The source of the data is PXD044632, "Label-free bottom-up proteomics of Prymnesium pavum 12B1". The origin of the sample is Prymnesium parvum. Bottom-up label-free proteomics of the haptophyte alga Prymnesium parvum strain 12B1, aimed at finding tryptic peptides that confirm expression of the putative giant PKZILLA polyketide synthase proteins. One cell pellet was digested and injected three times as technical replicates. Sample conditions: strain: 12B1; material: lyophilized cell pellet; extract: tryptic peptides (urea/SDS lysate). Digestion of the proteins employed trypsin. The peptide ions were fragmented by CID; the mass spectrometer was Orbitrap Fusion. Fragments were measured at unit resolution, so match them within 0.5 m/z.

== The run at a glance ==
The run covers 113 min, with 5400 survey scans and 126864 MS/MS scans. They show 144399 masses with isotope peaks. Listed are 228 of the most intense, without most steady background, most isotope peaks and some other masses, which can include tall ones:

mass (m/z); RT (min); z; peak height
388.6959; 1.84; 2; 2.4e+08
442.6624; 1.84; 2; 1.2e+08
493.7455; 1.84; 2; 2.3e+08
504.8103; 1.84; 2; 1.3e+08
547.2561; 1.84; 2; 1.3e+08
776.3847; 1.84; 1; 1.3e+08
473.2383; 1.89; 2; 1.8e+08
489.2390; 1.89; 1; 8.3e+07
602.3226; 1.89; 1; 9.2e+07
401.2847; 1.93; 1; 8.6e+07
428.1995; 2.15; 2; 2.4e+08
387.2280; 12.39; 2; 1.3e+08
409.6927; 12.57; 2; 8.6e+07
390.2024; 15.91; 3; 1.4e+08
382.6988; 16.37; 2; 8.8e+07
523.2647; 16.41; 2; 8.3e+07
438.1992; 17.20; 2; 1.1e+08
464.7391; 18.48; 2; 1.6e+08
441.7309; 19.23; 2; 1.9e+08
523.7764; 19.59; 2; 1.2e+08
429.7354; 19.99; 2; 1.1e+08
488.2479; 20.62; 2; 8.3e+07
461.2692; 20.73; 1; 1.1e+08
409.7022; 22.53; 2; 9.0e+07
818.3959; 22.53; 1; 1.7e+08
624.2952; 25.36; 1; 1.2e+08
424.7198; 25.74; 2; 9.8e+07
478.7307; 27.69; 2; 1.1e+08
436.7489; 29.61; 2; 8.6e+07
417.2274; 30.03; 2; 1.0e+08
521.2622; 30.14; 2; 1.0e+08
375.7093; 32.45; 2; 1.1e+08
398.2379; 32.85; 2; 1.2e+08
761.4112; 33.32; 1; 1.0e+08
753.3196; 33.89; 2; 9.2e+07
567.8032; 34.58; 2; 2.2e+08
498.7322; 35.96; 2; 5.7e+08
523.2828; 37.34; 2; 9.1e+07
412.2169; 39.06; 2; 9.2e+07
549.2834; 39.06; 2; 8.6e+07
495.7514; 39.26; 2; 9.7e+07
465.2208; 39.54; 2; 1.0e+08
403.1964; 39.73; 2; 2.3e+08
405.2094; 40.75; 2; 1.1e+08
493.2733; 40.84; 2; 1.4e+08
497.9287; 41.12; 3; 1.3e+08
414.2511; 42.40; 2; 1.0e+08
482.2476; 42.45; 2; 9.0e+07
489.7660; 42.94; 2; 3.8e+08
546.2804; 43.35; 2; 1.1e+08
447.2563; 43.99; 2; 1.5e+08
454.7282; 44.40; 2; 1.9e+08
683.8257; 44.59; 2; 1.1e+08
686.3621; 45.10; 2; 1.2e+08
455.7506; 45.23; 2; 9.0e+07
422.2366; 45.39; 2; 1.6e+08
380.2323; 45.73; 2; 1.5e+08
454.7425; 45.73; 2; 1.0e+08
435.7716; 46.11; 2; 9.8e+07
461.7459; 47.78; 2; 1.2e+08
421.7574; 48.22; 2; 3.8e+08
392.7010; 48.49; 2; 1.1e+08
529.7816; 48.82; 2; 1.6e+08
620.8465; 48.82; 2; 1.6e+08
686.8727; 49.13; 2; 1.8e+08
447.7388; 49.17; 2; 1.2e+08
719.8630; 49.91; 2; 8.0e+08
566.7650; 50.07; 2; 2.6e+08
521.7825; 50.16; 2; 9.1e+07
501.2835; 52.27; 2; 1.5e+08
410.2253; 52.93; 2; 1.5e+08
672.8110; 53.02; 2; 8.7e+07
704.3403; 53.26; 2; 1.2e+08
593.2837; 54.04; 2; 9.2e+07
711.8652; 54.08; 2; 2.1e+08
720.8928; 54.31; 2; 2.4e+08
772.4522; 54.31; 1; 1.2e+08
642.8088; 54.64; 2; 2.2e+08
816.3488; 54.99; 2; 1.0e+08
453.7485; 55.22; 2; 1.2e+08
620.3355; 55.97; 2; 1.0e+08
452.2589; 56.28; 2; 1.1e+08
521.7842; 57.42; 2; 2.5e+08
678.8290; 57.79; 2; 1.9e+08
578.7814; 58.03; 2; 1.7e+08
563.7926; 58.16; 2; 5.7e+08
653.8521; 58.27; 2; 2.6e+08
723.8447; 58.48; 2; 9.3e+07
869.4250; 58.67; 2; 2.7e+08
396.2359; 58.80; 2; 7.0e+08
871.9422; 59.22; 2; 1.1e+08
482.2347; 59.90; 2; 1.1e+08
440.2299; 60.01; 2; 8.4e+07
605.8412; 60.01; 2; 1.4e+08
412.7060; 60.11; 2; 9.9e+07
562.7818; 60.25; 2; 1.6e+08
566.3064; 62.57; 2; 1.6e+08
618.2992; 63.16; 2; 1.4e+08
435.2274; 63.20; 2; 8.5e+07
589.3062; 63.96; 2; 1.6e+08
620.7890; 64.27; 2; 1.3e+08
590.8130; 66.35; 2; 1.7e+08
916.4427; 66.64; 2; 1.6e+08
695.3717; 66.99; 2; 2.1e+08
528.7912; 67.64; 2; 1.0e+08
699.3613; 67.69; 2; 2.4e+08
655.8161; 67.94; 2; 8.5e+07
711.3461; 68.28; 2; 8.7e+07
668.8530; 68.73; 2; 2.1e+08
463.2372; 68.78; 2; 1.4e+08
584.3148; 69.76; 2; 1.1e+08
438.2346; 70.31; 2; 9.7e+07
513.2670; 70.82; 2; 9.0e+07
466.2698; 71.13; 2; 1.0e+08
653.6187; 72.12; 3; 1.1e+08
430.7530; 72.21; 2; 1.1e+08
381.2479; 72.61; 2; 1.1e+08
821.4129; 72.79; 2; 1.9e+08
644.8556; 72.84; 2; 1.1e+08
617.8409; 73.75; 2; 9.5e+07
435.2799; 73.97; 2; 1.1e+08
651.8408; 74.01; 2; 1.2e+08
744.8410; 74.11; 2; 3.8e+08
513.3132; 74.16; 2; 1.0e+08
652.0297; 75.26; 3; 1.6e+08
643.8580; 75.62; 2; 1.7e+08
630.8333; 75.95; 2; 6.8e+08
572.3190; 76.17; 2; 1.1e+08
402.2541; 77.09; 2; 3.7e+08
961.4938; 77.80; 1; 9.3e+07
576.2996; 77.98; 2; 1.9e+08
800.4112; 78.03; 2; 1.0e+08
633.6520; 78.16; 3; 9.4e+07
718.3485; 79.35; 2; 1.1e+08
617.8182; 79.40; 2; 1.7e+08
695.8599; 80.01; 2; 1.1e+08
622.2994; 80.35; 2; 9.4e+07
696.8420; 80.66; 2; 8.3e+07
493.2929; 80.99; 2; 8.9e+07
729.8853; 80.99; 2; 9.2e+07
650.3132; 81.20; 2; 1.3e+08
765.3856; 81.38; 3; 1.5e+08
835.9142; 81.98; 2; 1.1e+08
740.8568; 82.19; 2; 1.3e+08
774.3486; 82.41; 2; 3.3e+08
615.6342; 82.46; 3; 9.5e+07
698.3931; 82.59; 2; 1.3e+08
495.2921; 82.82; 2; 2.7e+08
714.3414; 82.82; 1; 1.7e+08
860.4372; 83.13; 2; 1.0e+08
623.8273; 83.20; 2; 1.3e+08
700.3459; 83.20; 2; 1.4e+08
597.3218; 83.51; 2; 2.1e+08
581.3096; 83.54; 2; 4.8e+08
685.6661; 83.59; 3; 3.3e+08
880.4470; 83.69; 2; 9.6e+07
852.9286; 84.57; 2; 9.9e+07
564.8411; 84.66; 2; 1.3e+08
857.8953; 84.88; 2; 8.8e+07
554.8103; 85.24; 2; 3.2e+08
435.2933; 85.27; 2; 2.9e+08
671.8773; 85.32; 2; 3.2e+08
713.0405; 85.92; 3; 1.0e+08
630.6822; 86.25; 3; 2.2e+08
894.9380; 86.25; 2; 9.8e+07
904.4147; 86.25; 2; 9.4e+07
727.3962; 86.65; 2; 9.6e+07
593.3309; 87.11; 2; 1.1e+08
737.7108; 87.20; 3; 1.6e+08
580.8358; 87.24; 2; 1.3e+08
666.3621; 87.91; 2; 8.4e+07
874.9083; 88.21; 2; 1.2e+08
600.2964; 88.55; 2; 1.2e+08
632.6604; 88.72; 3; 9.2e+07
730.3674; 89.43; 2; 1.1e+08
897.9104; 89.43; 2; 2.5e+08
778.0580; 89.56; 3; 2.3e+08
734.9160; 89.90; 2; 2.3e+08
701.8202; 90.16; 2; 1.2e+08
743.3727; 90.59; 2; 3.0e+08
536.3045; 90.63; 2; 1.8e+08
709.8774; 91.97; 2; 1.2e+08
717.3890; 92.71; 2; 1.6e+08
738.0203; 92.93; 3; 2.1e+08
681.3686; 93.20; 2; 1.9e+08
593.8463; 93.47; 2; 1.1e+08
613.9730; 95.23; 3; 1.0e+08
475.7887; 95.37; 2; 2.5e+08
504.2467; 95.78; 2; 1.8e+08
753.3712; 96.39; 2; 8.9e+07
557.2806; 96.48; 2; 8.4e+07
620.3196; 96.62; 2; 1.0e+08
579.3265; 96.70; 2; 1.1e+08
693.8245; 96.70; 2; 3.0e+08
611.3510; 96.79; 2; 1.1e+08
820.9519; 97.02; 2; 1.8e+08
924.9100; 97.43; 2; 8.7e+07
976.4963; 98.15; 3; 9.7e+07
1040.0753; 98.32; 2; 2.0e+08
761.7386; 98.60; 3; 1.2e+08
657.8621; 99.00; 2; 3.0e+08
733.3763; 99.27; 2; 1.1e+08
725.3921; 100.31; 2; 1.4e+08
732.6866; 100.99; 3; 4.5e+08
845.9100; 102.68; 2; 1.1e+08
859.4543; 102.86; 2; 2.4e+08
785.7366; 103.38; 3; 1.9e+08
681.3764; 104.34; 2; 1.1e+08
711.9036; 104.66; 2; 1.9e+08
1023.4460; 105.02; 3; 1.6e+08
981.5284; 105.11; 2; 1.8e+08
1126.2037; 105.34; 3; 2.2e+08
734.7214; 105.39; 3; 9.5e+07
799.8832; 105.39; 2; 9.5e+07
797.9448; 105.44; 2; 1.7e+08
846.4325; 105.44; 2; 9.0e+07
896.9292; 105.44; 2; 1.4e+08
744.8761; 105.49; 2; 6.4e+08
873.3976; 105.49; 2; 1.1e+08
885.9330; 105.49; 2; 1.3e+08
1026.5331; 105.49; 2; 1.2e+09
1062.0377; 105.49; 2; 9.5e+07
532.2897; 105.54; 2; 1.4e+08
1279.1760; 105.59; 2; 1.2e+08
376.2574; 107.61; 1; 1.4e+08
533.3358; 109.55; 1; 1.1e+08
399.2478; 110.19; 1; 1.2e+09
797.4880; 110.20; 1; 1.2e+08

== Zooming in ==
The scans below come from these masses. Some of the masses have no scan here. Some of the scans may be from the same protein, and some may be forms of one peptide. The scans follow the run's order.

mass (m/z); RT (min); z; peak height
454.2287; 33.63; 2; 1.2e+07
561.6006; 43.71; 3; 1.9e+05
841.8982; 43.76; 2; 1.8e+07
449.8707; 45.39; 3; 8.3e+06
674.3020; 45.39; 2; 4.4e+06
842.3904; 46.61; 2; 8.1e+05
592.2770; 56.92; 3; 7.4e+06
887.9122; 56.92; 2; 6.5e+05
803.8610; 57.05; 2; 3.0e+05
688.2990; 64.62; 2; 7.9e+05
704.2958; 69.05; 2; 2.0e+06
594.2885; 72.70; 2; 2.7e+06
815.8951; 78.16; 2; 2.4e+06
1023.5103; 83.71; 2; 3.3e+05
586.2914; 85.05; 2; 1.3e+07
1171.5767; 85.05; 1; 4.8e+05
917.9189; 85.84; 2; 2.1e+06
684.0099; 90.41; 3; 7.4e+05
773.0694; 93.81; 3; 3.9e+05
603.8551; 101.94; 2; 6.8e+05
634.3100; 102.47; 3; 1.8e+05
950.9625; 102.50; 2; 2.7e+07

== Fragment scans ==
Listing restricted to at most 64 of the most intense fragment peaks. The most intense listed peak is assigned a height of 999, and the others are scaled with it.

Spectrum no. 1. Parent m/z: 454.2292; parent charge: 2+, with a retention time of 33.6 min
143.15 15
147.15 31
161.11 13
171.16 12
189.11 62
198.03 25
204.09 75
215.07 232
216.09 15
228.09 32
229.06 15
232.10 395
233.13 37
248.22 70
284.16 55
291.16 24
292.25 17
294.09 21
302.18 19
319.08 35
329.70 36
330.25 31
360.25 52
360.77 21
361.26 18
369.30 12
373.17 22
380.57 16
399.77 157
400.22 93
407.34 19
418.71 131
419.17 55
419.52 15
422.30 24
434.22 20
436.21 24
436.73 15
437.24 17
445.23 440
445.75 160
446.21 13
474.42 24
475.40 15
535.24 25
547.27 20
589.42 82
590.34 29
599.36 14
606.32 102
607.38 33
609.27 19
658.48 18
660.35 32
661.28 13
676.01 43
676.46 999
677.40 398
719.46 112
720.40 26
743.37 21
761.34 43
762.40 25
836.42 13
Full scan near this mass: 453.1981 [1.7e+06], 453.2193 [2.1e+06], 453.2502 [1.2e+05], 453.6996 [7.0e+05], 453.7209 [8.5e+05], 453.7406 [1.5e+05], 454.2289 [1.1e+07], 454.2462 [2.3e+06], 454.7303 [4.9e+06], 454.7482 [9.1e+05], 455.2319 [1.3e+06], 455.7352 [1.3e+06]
Likeliest peptide: AC[+57.0215]SDLLTK
Estimated probability: 0.99
Next best: none
Fragment ions: y1 (147.15) | y2 (248.22) | y4 (474.42) | y5 (589.42) | y6 (676.46) | y7++ (418.71) | b2 (232.10) | b3 (319.08) | b4 (434.22) | b5 (547.27) | b6 (660.35) | b7 (761.34) | b2-NH3 (215.07) | b7-H2O (743.37) | a2 (204.09) | a3 (291.16) | p-H2O++ (445.23) | y5 isotope (590.34) | b6 isotope (661.28) | y6 isotope (677.40) | b7 isotope (762.40)

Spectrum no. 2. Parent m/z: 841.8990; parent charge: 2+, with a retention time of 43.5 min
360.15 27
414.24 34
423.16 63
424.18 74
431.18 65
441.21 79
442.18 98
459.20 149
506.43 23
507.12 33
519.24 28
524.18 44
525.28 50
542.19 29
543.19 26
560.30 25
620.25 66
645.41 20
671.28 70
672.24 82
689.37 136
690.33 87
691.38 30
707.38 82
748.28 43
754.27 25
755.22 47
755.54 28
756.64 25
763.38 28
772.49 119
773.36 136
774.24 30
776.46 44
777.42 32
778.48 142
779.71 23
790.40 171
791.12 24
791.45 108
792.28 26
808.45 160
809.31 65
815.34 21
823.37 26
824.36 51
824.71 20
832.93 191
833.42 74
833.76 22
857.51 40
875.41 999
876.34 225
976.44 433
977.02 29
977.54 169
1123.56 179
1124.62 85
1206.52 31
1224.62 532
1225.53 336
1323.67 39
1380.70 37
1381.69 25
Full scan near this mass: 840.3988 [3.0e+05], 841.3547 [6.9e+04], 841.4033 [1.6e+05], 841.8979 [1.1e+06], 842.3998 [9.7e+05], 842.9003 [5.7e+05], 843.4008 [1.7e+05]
Likeliest peptide: TSNGVTFTPSATNSNGK
Estimated probability: 0.99
Next best: none
Fragment ions: y5 (519.24) | y6 (620.25) | y8 (778.48) | y9 (875.41) | y10 (976.44) | y11 (1123.56) | y12 (1224.62) | y13 (1323.67) | y14 (1380.70) | b4 (360.15) | b5 (459.20) | b6 (560.30) | b7 (707.38) | b8 (808.45) | y9-H2O (857.51) | y12-H2O (1206.52) | b5-H2O (441.21) | b5-NH3 (442.18) | b6-H2O (542.19) | b7-H2O (689.37) | b8-H2O (790.40) | a5 (431.18) | p-H2O++ (832.93) | b8 isotope (809.31) | y9 isotope (876.34) | y11 isotope (1124.62) | y12 isotope (1225.53) | y14 isotope (1381.69)

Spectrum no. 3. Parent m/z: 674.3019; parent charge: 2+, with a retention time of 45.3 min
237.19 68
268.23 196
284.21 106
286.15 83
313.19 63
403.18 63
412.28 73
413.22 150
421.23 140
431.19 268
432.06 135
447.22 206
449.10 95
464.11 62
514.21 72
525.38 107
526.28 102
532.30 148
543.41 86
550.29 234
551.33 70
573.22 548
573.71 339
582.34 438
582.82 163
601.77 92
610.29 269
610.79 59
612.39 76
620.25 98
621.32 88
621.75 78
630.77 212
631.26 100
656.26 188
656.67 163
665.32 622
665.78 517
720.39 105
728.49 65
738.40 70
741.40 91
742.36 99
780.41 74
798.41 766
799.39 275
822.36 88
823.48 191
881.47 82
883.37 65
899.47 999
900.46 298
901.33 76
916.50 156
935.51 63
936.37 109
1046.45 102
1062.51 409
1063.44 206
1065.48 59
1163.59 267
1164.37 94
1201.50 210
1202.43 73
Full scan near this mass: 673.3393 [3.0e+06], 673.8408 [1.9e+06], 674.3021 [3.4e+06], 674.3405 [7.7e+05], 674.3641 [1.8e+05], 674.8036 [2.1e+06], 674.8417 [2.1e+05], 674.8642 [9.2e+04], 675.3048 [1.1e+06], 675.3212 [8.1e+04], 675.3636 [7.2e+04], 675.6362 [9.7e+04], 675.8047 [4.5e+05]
Likeliest peptide: SPTYTGMYYHK
Estimated probability: 0.99
Next best: none
Fragment ions: y2 (284.21) | y3 (447.22) | y4 (610.29) | y5 (741.40) | y6 (798.41) | y7 (899.47) | y8 (1062.51) | y9 (1163.59) | y9++ (582.34) | y10++ (630.77) | b3 (286.15) | b4 (449.10) | b5 (550.29) | b7 (738.40) | b10 (1201.50) | y6-H2O (780.41) | y7-H2O (881.47) | b3-H2O (268.23) | b4-H2O (431.19) | b5-H2O (532.30) | b7-H2O (720.39) | b8-H2O (883.37) | b9-H2O (1046.45) | a4 (421.23) | p-H2O++ (665.32) | b5 isotope (551.33) | y6 isotope (799.39) | y7 isotope (900.46) | y8 isotope (1063.44) | b10 isotope (1202.43)

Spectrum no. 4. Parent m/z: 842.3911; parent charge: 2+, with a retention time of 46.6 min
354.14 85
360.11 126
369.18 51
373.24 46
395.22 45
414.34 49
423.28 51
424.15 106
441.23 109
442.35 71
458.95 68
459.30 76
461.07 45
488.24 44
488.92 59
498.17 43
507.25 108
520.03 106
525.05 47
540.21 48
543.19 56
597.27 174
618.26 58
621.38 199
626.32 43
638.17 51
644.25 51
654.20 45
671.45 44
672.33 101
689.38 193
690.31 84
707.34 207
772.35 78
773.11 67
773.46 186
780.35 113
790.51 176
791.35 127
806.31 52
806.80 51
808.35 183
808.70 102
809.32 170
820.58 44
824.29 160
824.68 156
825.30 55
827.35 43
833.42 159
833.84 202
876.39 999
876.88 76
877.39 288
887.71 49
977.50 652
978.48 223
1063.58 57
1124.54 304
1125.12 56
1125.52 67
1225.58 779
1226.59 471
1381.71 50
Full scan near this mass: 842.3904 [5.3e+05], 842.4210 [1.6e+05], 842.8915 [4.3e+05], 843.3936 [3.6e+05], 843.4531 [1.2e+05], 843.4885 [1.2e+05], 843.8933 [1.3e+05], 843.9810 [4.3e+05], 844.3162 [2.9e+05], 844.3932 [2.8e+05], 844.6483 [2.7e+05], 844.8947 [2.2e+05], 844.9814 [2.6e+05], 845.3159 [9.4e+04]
Against scan 2, this peptide measures about 0.98 Da heavier. The peaks in common include scan 2's b4, b5, b7 and b8.
Likeliest peptide: TSNGVTFTPSATNSN[+0.9840]GK
Estimated probability: 0.80
Next best: TSNGVTFTPSATN[+0.9840]SNGK 0.15
Fragment ions under the best match: y6 (621.38) | y9 (876.39) | y10 (977.50) | y11 (1124.54) | y12 (1225.58) | y14 (1381.71) | b4 (360.11) | b5 (459.30) | b7 (707.34) | b8 (808.35) | b11 (1063.58) | b5-H2O (441.23) | b6-NH3 (543.19) | b7-H2O (689.38) | a8 (780.35) | p-H2O++ (833.42) | y10 isotope (978.48) | y12 isotope (1226.59)

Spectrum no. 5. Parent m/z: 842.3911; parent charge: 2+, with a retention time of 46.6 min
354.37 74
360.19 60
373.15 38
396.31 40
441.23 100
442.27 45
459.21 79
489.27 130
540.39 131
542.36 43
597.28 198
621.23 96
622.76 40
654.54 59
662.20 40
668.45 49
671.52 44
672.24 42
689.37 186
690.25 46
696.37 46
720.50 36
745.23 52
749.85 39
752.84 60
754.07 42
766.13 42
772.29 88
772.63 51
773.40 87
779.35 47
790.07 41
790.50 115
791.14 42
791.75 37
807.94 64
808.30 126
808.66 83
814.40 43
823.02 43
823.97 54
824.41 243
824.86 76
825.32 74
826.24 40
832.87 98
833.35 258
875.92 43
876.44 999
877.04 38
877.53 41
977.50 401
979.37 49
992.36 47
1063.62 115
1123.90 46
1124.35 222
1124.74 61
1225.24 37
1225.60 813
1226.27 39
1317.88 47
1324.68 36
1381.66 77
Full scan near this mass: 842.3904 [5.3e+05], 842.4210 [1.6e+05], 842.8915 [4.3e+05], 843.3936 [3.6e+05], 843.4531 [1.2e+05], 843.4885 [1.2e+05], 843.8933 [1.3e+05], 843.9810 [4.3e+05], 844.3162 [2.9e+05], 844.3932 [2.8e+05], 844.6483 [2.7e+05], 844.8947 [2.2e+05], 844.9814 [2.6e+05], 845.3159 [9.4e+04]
Relative to scan 2, the neutral mass is about 0.98 Da heavier. Recurring here: that scan's b4, b5 and b8.
Likeliest peptide: TSNGVTFTPSATNSN[+0.9840]GK
Estimated probability: 0.75
Next best: TSNGVTFTPSATN[+0.9840]SNGK 0.15
Fragment ions under the best match: y6 (621.23) | y8 (779.35) | y9 (876.44) | y10 (977.50) | y10++ (489.27) | y11 (1124.35) | y12 (1225.60) | y13 (1324.68) | y14 (1381.66) | b4 (360.19) | b5 (459.21) | b8 (808.30) | b10 (992.36) | b11 (1063.62) | b5-H2O (441.23) | b6-H2O (542.36) | b7-H2O (689.37) | b8-H2O (790.50) | p-H2O++ (833.35)

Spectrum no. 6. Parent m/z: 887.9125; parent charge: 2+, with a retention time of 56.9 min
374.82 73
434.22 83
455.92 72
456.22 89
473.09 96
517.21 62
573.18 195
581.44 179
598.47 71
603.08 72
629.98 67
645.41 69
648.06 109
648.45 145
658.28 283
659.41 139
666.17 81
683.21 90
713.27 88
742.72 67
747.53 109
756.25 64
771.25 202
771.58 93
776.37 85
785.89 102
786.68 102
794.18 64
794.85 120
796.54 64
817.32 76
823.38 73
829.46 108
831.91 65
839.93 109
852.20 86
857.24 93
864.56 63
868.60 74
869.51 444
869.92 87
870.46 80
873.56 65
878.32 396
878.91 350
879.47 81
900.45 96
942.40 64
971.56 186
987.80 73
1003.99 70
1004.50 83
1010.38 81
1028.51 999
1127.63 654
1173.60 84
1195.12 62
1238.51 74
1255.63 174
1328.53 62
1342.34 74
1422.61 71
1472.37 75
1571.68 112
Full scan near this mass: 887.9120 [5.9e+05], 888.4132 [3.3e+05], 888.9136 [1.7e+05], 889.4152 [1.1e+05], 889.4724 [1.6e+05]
Likeliest peptide: VSSDMQVGAELSHETGK
Estimated probability: 0.99
Next best: none
Fragment ions: y4 (434.22) | y6 (658.28) | y7 (771.25) | y8 (900.45) | y9 (971.56) | y10 (1028.51) | y11 (1127.63) | y12 (1255.63) | y15++ (794.85) | b6 (648.45) | b7 (747.53) | b10 (1004.50) | b15 (1571.68) | y12-NH3 (1238.51) | y16-H2O++ (829.46) | b9-H2O (857.24) | a8 (776.37) | p-H2O++ (878.91) | y6 isotope (659.41)

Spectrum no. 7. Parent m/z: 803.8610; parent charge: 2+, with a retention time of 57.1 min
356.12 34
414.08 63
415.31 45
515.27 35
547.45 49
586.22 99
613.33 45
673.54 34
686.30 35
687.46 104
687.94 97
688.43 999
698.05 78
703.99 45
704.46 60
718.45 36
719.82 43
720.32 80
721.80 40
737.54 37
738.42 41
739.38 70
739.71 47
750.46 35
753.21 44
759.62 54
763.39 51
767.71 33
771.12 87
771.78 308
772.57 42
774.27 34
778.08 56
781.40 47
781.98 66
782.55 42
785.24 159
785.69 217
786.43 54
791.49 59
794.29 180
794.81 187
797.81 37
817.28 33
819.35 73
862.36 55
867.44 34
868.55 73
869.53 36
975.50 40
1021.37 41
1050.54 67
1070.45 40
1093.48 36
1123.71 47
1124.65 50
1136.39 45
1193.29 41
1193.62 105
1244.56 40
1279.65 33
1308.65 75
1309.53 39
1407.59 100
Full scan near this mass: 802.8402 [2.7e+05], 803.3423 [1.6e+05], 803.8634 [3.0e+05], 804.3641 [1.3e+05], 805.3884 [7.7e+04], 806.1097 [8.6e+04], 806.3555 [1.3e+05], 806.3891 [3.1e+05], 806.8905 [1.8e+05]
Likeliest peptide: AKVDGDGM[+15.9949]LFC[+57.0215]SYK
Estimated probability: 0.99
Next best: none
Fragment ions: y8 (1021.37) | y9 (1136.39) | y10 (1193.62) | y11 (1308.65) | y12 (1407.59) | b6 (586.22) | b10 (1050.54) | y5-H2O (686.30) | y5-NH3 (687.46) | b12-H2O (1279.65) | p-H2O++ (794.81) | y11 isotope (1309.53)

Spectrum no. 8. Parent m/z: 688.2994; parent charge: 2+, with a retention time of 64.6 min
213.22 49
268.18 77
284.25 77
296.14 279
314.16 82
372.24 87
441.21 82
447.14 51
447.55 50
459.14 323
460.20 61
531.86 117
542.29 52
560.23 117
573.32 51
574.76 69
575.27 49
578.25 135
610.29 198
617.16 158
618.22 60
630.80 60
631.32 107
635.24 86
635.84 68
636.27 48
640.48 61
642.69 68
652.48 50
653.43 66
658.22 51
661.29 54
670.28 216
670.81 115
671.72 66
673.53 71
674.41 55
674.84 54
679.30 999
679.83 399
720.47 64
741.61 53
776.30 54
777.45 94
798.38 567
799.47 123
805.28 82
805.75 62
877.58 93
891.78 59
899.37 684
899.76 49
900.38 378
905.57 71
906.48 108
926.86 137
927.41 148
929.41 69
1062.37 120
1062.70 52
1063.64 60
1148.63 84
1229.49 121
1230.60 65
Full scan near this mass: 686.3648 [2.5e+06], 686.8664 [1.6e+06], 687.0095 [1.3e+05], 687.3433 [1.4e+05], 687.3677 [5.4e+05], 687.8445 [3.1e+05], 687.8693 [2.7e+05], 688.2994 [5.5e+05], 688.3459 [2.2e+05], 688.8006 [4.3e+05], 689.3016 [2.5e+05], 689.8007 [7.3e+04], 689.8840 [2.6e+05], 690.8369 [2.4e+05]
Relative to scan 3, the neutral mass is about 27.99 Da heavier. The peaks in common include scan 3's y2, y3, y4, y6, y7, y8 and y10++. Moved by the same mass: scan 3's b3 to 314.16, b5 to 578.25, b10 to 1229.49.
Likeliest peptide: [+27.9949]-SPTYTGMYYHK
Estimated probability: 0.90
Next best: none
Fragment ions: y2 (284.25) | y3 (447.14) | y4 (610.29) | y6 (798.38) | y7 (899.37) | y8 (1062.37) | y8++ (531.86) | y10++ (630.80) | b2 (213.22) | b3 (314.16) | b5 (578.25) | b6 (635.24) | b8 (929.41) | b10 (1229.49) | y7-H2O++ (441.21) | b3-H2O (296.14) | b4-H2O (459.14) | b5-H2O (560.23) | b6-H2O (617.16) | p-H2O++ (679.30) | b6-H2O isotope (618.22) | y6 isotope (799.47) | b10 isotope (1230.60)

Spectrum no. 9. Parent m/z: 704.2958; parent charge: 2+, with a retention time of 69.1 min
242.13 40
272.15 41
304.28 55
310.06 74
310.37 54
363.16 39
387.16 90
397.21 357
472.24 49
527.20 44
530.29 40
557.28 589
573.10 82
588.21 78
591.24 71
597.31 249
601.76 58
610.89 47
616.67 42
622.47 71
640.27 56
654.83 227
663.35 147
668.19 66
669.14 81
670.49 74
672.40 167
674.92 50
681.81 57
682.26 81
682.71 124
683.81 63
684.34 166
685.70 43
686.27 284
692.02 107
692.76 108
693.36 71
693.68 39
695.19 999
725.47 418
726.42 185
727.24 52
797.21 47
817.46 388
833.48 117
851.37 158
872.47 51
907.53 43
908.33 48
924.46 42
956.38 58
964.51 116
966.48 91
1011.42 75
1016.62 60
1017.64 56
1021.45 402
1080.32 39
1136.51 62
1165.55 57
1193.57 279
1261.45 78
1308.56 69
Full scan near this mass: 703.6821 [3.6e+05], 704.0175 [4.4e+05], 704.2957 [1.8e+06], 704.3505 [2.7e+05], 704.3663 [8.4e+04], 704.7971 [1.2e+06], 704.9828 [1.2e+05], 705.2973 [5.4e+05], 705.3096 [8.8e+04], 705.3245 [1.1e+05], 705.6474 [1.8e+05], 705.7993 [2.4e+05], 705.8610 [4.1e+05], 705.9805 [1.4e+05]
Against scan 7, the neutral mass is about 199.13 Da lighter. Recurring here: that scan's y8, y9, y10 and y11. Shifted by that mass: that scan's b6 to 387.16 (b4 here), b10 to 851.37 (b8 here).
Likeliest peptide: VDGDGM[+15.9949]LFC[+57.0215]SYK
Estimated probability: 0.99
Next best: none
Fragment ions: y2 (310.06) | y3 (397.21) | y4 (557.28) | y6 (817.46) | y7 (964.51) | y8 (1021.45) | y9 (1136.51) | y10 (1193.57) | y10++ (597.31) | y11 (1308.56) | y11++ (654.83) | b3 (272.15) | b4 (387.16) | b6 (591.24) | b8 (851.37) | b9 (1011.42) | b11 (1261.45) | b6-H2O (573.10) | b8-H2O (833.48) | b7-H2O or y5-H2O (686.27) | p-H2O++ (695.19)

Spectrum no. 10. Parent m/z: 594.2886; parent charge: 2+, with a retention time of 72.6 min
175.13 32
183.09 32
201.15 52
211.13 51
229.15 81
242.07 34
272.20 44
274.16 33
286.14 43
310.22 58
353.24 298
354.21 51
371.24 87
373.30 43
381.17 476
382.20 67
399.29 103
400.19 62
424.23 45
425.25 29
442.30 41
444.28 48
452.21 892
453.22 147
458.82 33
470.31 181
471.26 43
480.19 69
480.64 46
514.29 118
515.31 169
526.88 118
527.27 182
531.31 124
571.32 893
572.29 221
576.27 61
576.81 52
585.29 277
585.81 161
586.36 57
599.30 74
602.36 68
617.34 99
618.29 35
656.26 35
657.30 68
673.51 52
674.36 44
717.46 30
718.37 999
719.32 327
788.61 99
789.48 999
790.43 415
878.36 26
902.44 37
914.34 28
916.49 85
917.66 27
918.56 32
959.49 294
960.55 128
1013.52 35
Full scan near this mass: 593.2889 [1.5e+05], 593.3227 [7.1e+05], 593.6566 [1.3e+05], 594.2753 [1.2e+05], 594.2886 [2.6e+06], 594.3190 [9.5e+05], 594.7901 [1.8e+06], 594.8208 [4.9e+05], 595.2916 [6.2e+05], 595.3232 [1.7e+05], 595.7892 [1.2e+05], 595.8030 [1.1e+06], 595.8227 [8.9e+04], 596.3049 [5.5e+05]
Likeliest peptide: EVGLAFGGM[+15.9949]YK
Estimated probability: 0.99
Next best: none
Fragment ions: y2 (310.22) | y4 (514.29) | y5 (571.32) | y6 (718.37) | y7 (789.48) | y8 (902.44) | y9 (959.49) | b2 (229.15) | b3 (286.14) | b4 (399.29) | b5 (470.31) | b6 (617.34) | b7 (674.36) | b9 (878.36) | b2-H2O (211.13) | b4-H2O (381.17) | b6-H2O (599.30) | a2 (201.15) | a4 (371.24) | a5 (442.30) | a10 (1013.52) | y8++ or b5-H2O (452.21) | p-H2O++ (585.29) | b5 isotope (471.26) | y5 isotope (572.29) | b6 isotope (618.29) | y6 isotope (719.32) | y7 isotope (790.43) | y9 isotope (960.55)

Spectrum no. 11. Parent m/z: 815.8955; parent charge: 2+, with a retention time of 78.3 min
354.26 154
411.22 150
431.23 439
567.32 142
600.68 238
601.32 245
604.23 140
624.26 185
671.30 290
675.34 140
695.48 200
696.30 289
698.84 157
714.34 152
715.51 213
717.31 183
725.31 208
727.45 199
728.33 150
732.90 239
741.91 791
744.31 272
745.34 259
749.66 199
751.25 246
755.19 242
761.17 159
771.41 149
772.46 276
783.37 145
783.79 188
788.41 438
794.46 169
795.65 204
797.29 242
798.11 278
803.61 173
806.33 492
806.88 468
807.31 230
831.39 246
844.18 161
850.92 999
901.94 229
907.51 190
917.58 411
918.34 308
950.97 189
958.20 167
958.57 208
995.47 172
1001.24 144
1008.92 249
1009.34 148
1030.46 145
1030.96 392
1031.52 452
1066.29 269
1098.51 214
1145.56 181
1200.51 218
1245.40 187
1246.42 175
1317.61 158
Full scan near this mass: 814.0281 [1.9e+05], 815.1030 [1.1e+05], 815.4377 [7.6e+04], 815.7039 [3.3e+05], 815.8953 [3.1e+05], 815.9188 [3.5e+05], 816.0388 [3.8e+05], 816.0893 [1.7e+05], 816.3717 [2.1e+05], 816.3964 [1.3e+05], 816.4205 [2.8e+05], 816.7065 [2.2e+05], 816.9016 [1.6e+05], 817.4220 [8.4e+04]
Likeliest peptide: AGGQATDLEAELQEAK
Estimated probability: 0.90
Next best: none
Fragment ions: y6 (717.31) | y7 (788.41) | y8 (917.58) | y9 (1030.96) | y10 (1145.56) | y12 (1317.61) | b7 (601.32) | b8 (714.34) | y7-NH3 or y15-H2O++ (771.41) | p-H2O++ (806.88)

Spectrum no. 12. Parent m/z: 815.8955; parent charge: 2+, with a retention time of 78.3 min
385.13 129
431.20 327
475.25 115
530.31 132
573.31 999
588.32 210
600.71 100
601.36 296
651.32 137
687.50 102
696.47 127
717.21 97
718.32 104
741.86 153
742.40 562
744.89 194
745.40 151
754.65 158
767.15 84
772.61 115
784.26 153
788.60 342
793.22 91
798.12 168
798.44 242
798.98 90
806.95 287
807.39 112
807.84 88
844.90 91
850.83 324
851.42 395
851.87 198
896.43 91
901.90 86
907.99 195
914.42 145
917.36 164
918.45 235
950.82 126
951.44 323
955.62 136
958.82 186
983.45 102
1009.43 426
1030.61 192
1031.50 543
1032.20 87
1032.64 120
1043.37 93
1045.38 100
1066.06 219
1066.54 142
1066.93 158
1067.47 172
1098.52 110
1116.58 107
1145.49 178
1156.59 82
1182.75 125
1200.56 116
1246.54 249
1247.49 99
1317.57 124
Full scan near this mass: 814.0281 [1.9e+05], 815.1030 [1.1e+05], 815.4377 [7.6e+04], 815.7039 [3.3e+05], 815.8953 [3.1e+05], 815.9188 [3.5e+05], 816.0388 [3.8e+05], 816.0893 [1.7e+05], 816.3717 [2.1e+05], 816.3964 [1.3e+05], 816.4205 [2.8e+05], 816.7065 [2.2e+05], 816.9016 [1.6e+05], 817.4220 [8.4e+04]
The same precursor as scan 11 and at about the same time. Recurring here: scan 11's b7, y6, y7, y8, y9, y10 and y12.
Likeliest peptide: AGGQATDLEAELQEAK
Estimated probability: 0.99
Next best: none
Fragment ions: y4 (475.25) | y5 (588.32) | y6 (717.21) | y7 (788.60) | y8 (917.36) | y9 (1030.61) | y10 (1145.49) | y11 (1246.54) | y12 (1317.57) | b5 (385.13) | b7 (601.36) | b10 (914.42) | b11 (1043.37) | b12 (1156.59) | b10-H2O (896.43) | y10++ or a7 (573.31) | p-H2O++ (806.95) | y11 isotope (1247.49)

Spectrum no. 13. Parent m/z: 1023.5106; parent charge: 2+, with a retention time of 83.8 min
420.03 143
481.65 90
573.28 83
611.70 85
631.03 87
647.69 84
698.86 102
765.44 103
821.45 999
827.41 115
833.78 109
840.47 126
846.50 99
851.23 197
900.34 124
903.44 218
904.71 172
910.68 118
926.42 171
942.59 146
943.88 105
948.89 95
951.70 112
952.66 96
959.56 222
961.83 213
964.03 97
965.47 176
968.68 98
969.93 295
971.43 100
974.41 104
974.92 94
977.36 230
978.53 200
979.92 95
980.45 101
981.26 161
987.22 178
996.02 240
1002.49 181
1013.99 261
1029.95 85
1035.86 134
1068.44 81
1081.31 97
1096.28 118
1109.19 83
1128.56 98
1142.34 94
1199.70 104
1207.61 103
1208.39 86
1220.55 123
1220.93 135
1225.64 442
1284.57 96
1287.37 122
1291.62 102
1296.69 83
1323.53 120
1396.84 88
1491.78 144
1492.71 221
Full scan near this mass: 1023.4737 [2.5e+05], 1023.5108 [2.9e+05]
Likeliest peptide: AVVANVGSGAGADGVPSFESVR
Estimated probability: 0.90
Next best: none
Fragment ions: y7 (821.45) | y12 (1220.55) | y13 (1291.62) | y16 (1492.71) | b15 (1225.64) | y8-NH3 (903.44) | y9-H2O (959.56) | b15-H2O (1207.61)

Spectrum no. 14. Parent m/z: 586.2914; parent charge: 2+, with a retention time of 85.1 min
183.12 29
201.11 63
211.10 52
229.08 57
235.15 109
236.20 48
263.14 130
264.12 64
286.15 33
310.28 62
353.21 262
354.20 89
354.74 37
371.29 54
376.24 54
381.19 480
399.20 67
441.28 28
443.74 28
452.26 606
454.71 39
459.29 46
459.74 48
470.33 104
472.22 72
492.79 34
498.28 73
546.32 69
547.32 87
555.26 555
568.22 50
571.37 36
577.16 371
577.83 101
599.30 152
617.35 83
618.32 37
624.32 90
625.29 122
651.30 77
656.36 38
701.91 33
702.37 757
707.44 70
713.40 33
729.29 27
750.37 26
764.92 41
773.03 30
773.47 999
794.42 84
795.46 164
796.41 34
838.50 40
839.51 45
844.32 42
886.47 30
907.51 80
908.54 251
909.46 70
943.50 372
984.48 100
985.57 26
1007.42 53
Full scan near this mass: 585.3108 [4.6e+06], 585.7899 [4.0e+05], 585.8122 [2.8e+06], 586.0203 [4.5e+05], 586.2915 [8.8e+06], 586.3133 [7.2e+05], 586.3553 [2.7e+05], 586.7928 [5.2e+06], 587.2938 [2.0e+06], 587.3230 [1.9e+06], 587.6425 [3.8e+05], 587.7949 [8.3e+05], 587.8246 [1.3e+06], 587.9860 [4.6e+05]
Compared with scan 10, this peptide measures about 15.99 Da lighter. The peaks in common include scan 10's b2, b3, b4, b5, b6 and y2. Moved by the same mass: scan 10's y4 to 498.28, y5 to 555.26, y6 to 702.37, y7 to 773.47, y8 to 886.47.
Likeliest peptide: EVGLAFGGMYK
Estimated probability: 0.99
Next best: none
Fragment ions: y2 (310.28) | y3 (441.28) | y4 (498.28) | y5 (555.26) | y6 (702.37) | y7 (773.47) | y8 (886.47) | y8++ (443.74) | y9 (943.50) | b2 (229.08) | b3 (286.15) | b4 (399.20) | b5 (470.33) | b6 (617.35) | b2-H2O (211.10) | b4-H2O (381.19) | b5-H2O (452.26) | b6-H2O (599.30) | b7-H2O (656.36) | b8-H2O (713.40) | b10-H2O (1007.42) | a2 (201.11) | a4 (371.29) | p-H2O++ (577.16) | b6 isotope (618.32)

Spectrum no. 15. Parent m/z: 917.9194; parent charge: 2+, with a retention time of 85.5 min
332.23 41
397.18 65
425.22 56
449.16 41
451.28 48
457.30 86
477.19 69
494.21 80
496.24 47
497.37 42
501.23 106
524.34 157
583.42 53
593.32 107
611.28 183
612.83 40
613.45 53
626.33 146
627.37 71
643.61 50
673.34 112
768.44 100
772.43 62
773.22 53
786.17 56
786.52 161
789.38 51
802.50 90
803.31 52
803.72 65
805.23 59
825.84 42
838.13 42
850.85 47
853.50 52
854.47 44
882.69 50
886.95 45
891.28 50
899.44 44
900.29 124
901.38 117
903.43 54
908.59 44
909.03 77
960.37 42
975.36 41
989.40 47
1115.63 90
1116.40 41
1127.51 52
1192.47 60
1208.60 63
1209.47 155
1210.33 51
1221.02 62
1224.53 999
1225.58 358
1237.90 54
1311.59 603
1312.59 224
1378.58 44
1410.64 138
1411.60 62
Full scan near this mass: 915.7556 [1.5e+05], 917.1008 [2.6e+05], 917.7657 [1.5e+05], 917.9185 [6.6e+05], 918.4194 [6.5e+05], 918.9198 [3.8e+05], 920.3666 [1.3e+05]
Likeliest peptide: FGGYVSPPEEEWGGPAR
Estimated probability: 0.99
Next best: none
Fragment ions: y5 (457.30) | y7 (772.43) | y8 (901.38) | y8++ (451.28) | y10 (1127.51) | y11 (1224.53) | y11++ (612.83) | y12 (1311.59) | y13 (1410.64) | b4 (425.22) | b5 (524.34) | b6 (611.28) | b8 (805.23) | b11 (1192.47) | b12 (1378.58) | y6-NH3 (626.33) | b6-H2O (593.32) | a4 (397.18) | a5 (496.24) | a6 (583.42) | p-H2O++ (909.03) | y6-NH3 isotope (627.37) | y11 isotope (1225.58) | y12 isotope (1312.59) | y13 isotope (1411.60)

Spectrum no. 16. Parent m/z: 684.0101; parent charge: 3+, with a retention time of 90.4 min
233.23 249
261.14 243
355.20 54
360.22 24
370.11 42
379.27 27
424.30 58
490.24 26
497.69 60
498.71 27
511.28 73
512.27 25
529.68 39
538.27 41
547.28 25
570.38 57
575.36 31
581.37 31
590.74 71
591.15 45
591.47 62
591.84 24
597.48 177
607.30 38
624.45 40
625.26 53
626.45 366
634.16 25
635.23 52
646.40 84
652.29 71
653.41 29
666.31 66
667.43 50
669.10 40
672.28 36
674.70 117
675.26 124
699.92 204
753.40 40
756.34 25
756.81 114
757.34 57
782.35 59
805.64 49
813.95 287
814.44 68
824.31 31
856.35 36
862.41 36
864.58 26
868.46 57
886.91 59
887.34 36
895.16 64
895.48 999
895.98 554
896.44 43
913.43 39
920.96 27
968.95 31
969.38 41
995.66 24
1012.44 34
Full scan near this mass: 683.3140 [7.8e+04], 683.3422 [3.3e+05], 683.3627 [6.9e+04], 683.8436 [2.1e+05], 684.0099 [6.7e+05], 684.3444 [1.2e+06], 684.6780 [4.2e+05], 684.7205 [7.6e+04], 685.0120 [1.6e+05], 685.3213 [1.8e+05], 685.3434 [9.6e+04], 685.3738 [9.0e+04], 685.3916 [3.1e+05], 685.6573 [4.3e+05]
Likeliest peptide: LFYNNFASVVANGGHVNAR
Estimated probability: 0.99
Next best: none
Fragment ions: y3 (360.22) | y8 (824.31) | y11++ (547.28) | y13++ (626.45) | y14++ (699.92) | y15++ (756.81) | y16++ (813.95) | y17+++ (597.48) | y18++ (968.95) | y18+++ (646.40) | b2 (261.14) | b3 (424.30) | b4 (538.27) | b5 (652.29) | b6-NH3 (782.35) | a2 (233.23) | y9 or y17++ (895.48)

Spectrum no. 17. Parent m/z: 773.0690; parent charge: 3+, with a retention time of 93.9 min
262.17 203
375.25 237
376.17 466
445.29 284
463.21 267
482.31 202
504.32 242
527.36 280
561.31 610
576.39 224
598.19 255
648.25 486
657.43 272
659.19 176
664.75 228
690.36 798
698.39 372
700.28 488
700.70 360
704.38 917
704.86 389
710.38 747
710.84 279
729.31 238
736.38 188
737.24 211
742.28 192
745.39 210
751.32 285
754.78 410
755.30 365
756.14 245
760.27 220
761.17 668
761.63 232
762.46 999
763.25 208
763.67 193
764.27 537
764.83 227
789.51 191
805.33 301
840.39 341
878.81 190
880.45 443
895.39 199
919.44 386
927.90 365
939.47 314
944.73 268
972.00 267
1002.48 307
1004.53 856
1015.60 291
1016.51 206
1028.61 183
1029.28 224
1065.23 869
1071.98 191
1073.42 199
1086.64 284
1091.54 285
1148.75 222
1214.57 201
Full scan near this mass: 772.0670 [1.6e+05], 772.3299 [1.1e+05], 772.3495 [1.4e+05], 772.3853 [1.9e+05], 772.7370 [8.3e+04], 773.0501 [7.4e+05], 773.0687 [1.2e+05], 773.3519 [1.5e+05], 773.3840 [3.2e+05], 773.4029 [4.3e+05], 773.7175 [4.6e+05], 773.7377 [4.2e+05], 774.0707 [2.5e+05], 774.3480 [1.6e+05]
Likeliest peptide: LSPLATM[+15.9949]TLAAQVNTVNLSDNK
Estimated probability: 0.99
Next best: none
Fragment ions: y3 (376.17) | y4 (463.21) | y5 (576.39) | y6 (690.36) | y7 (789.51) | y9 (1004.53) | b5 (482.31) | b9 (944.73) | b10 (1015.60) | b11 (1086.64) | b12 (1214.57) | b13++ (657.43) | b15++ (764.83) | b18++ (927.90) | b19++ (972.00) | b20++ (1029.28) | y4-H2O (445.29) | b10 isotope (1016.51)

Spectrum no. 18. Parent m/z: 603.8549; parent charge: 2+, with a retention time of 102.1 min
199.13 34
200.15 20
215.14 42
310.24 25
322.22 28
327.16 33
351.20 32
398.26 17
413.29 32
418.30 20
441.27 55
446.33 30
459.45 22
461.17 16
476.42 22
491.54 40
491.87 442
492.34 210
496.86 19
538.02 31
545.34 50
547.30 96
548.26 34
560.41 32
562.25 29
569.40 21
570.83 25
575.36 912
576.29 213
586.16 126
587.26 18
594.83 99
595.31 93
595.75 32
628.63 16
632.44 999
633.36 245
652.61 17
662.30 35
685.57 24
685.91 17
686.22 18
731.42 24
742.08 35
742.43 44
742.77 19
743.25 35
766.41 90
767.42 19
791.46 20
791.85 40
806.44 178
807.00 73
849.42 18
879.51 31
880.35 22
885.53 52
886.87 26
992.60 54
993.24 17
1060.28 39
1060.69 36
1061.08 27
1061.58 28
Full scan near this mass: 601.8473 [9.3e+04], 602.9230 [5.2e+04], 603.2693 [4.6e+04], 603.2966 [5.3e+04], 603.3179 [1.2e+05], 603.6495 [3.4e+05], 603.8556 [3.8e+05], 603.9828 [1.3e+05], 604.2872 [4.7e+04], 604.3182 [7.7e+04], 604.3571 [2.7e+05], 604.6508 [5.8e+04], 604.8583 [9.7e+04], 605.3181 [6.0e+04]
Likeliest peptide: LTLLNSFSALK
Estimated probability: 0.90
Next best: none
Fragment ions: y4 (418.30) | y7 (766.41) | y8 (879.51) | y9 (992.60) | b2 (215.14) | b4 (441.27) | b10 (1060.69) | b3-H2O (310.24) | a4 (413.29) | y5-H2O or y10++ (547.30) | p-H2O++ (594.83) | y7 isotope (767.42) | y8 isotope (880.35)

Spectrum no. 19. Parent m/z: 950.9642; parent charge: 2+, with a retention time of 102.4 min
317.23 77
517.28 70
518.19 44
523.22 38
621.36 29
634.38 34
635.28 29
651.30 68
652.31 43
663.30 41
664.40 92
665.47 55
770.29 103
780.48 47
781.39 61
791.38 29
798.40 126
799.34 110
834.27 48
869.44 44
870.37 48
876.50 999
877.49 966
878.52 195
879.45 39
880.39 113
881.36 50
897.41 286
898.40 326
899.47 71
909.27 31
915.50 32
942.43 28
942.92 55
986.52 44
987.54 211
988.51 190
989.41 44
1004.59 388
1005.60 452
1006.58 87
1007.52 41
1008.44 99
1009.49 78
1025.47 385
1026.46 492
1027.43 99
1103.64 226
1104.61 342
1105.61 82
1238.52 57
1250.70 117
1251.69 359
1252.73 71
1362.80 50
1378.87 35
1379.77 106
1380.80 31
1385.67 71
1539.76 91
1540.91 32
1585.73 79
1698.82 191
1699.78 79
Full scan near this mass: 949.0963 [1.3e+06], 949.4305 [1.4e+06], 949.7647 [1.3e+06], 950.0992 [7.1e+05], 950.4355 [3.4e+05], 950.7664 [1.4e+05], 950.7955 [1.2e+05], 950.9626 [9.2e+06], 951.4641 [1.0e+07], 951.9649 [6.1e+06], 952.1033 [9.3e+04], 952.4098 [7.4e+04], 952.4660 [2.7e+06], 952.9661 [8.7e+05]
Likeliest peptide: YAGAC[+57.0215]QFVQPDFSIIGK
Estimated probability: 0.99
Next best: none
Fragment ions: y3 (317.23) | y5 (517.28) | y6 (664.40) | y8 (876.50) | y9 (1004.59) | y10 (1103.64) | y11 (1250.70) | y12 (1378.87) | b5 (523.22) | b6 (651.30) | b7 (798.40) | b8 (897.41) | b9 (1025.47) | y9-H2O (986.52) | y9-NH3 (987.54) | b6-NH3 (634.38) | b7-H2O (780.48) | b7-NH3 (781.39) | b8-NH3 (880.39) | b9-NH3 (1008.44) | a7 or y13++ (770.29) | b8-NH3 isotope (881.36) | b9-NH3 isotope (1009.49)

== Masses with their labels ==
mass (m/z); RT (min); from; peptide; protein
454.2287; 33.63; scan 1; AC[+57.0215]SDLLTK; Uncharacterized protein (A0AB34K7E0)
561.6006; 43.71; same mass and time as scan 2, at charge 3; TSNGVTFTPSATNSNGK; Uncharacterized protein (A0AB34K7E0)
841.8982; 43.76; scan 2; TSNGVTFTPSATNSNGK; Uncharacterized protein (A0AB34K7E0)
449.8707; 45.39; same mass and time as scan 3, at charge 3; SPTYTGMYYHK; Uncharacterized protein (A0AB34K7E0)
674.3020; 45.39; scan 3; SPTYTGMYYHK; Uncharacterized protein (A0AB34K7E0)
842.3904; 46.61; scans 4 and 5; TSNGVTFTPSATNSN[+0.9840]GK (site uncertain); Uncharacterized protein (A0AB34K7E0)
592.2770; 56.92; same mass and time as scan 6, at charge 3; VSSDMQVGAELSHETGK; Uncharacterized protein (A0AB34K7E0)
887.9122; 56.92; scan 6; VSSDMQVGAELSHETGK; Uncharacterized protein (A0AB34K7E0)
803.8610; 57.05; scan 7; AKVDGDGM[+15.9949]LFC[+57.0215]SYK; Uncharacterized protein (A0AB34K7E0)
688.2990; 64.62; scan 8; [+27.9949]-SPTYTGMYYHK; Uncharacterized protein (A0AB34K7E0)
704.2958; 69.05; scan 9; VDGDGM[+15.9949]LFC[+57.0215]SYK; Uncharacterized protein (A0AB34K7E0)
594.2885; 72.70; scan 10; EVGLAFGGM[+15.9949]YK; Uncharacterized protein (A0AB34K7E0)
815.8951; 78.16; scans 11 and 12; AGGQATDLEAELQEAK; EF-hand domain-containing protein (A0AB34IRD5)
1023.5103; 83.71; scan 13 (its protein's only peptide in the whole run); AVVANVGSGAGADGVPSFESVR; COMM domain-containing protein 5 (A0AB34IZF7) (rests on one peptide)
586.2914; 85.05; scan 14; EVGLAFGGMYK; Uncharacterized protein (A0AB34K7E0)
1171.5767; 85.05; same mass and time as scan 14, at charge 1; EVGLAFGGMYK; Uncharacterized protein (A0AB34K7E0)
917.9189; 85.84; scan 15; FGGYVSPPEEEWGGPAR; PPM-type phosphatase domain-containing protein (A0AB34IS29)
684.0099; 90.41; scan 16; LFYNNFASVVANGGHVNAR; ER membrane protein complex subunit 10 (A0AB34JJF4)
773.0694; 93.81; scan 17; LSPLATM[+15.9949]TLAAQVNTVNLSDNK; Uncharacterized protein (A0AB34K7E0)
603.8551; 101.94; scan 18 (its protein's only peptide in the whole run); LTLLNSFSALK; Uncharacterized protein (A0AB34JJA1) (rests on one peptide)
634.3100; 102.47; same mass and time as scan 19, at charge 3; YAGAC[+57.0215]QFVQPDFSIIGK; Uncharacterized protein (A0AB34K7E0)
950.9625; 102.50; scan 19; YAGAC[+57.0215]QFVQPDFSIIGK; Uncharacterized protein (A0AB34K7E0)

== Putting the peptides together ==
- Scans 1, 2, 3, 4, 5, 6, 7, 8, 9, 10, 14, 17 and 19: 9 peptides of Uncharacterized protein (AB1Y20_001295, A0AB34K7E0). These scans cover residues 95-102, 117-133, 245-261, 269-307, 316-329 and 332-353 of its 364 residues.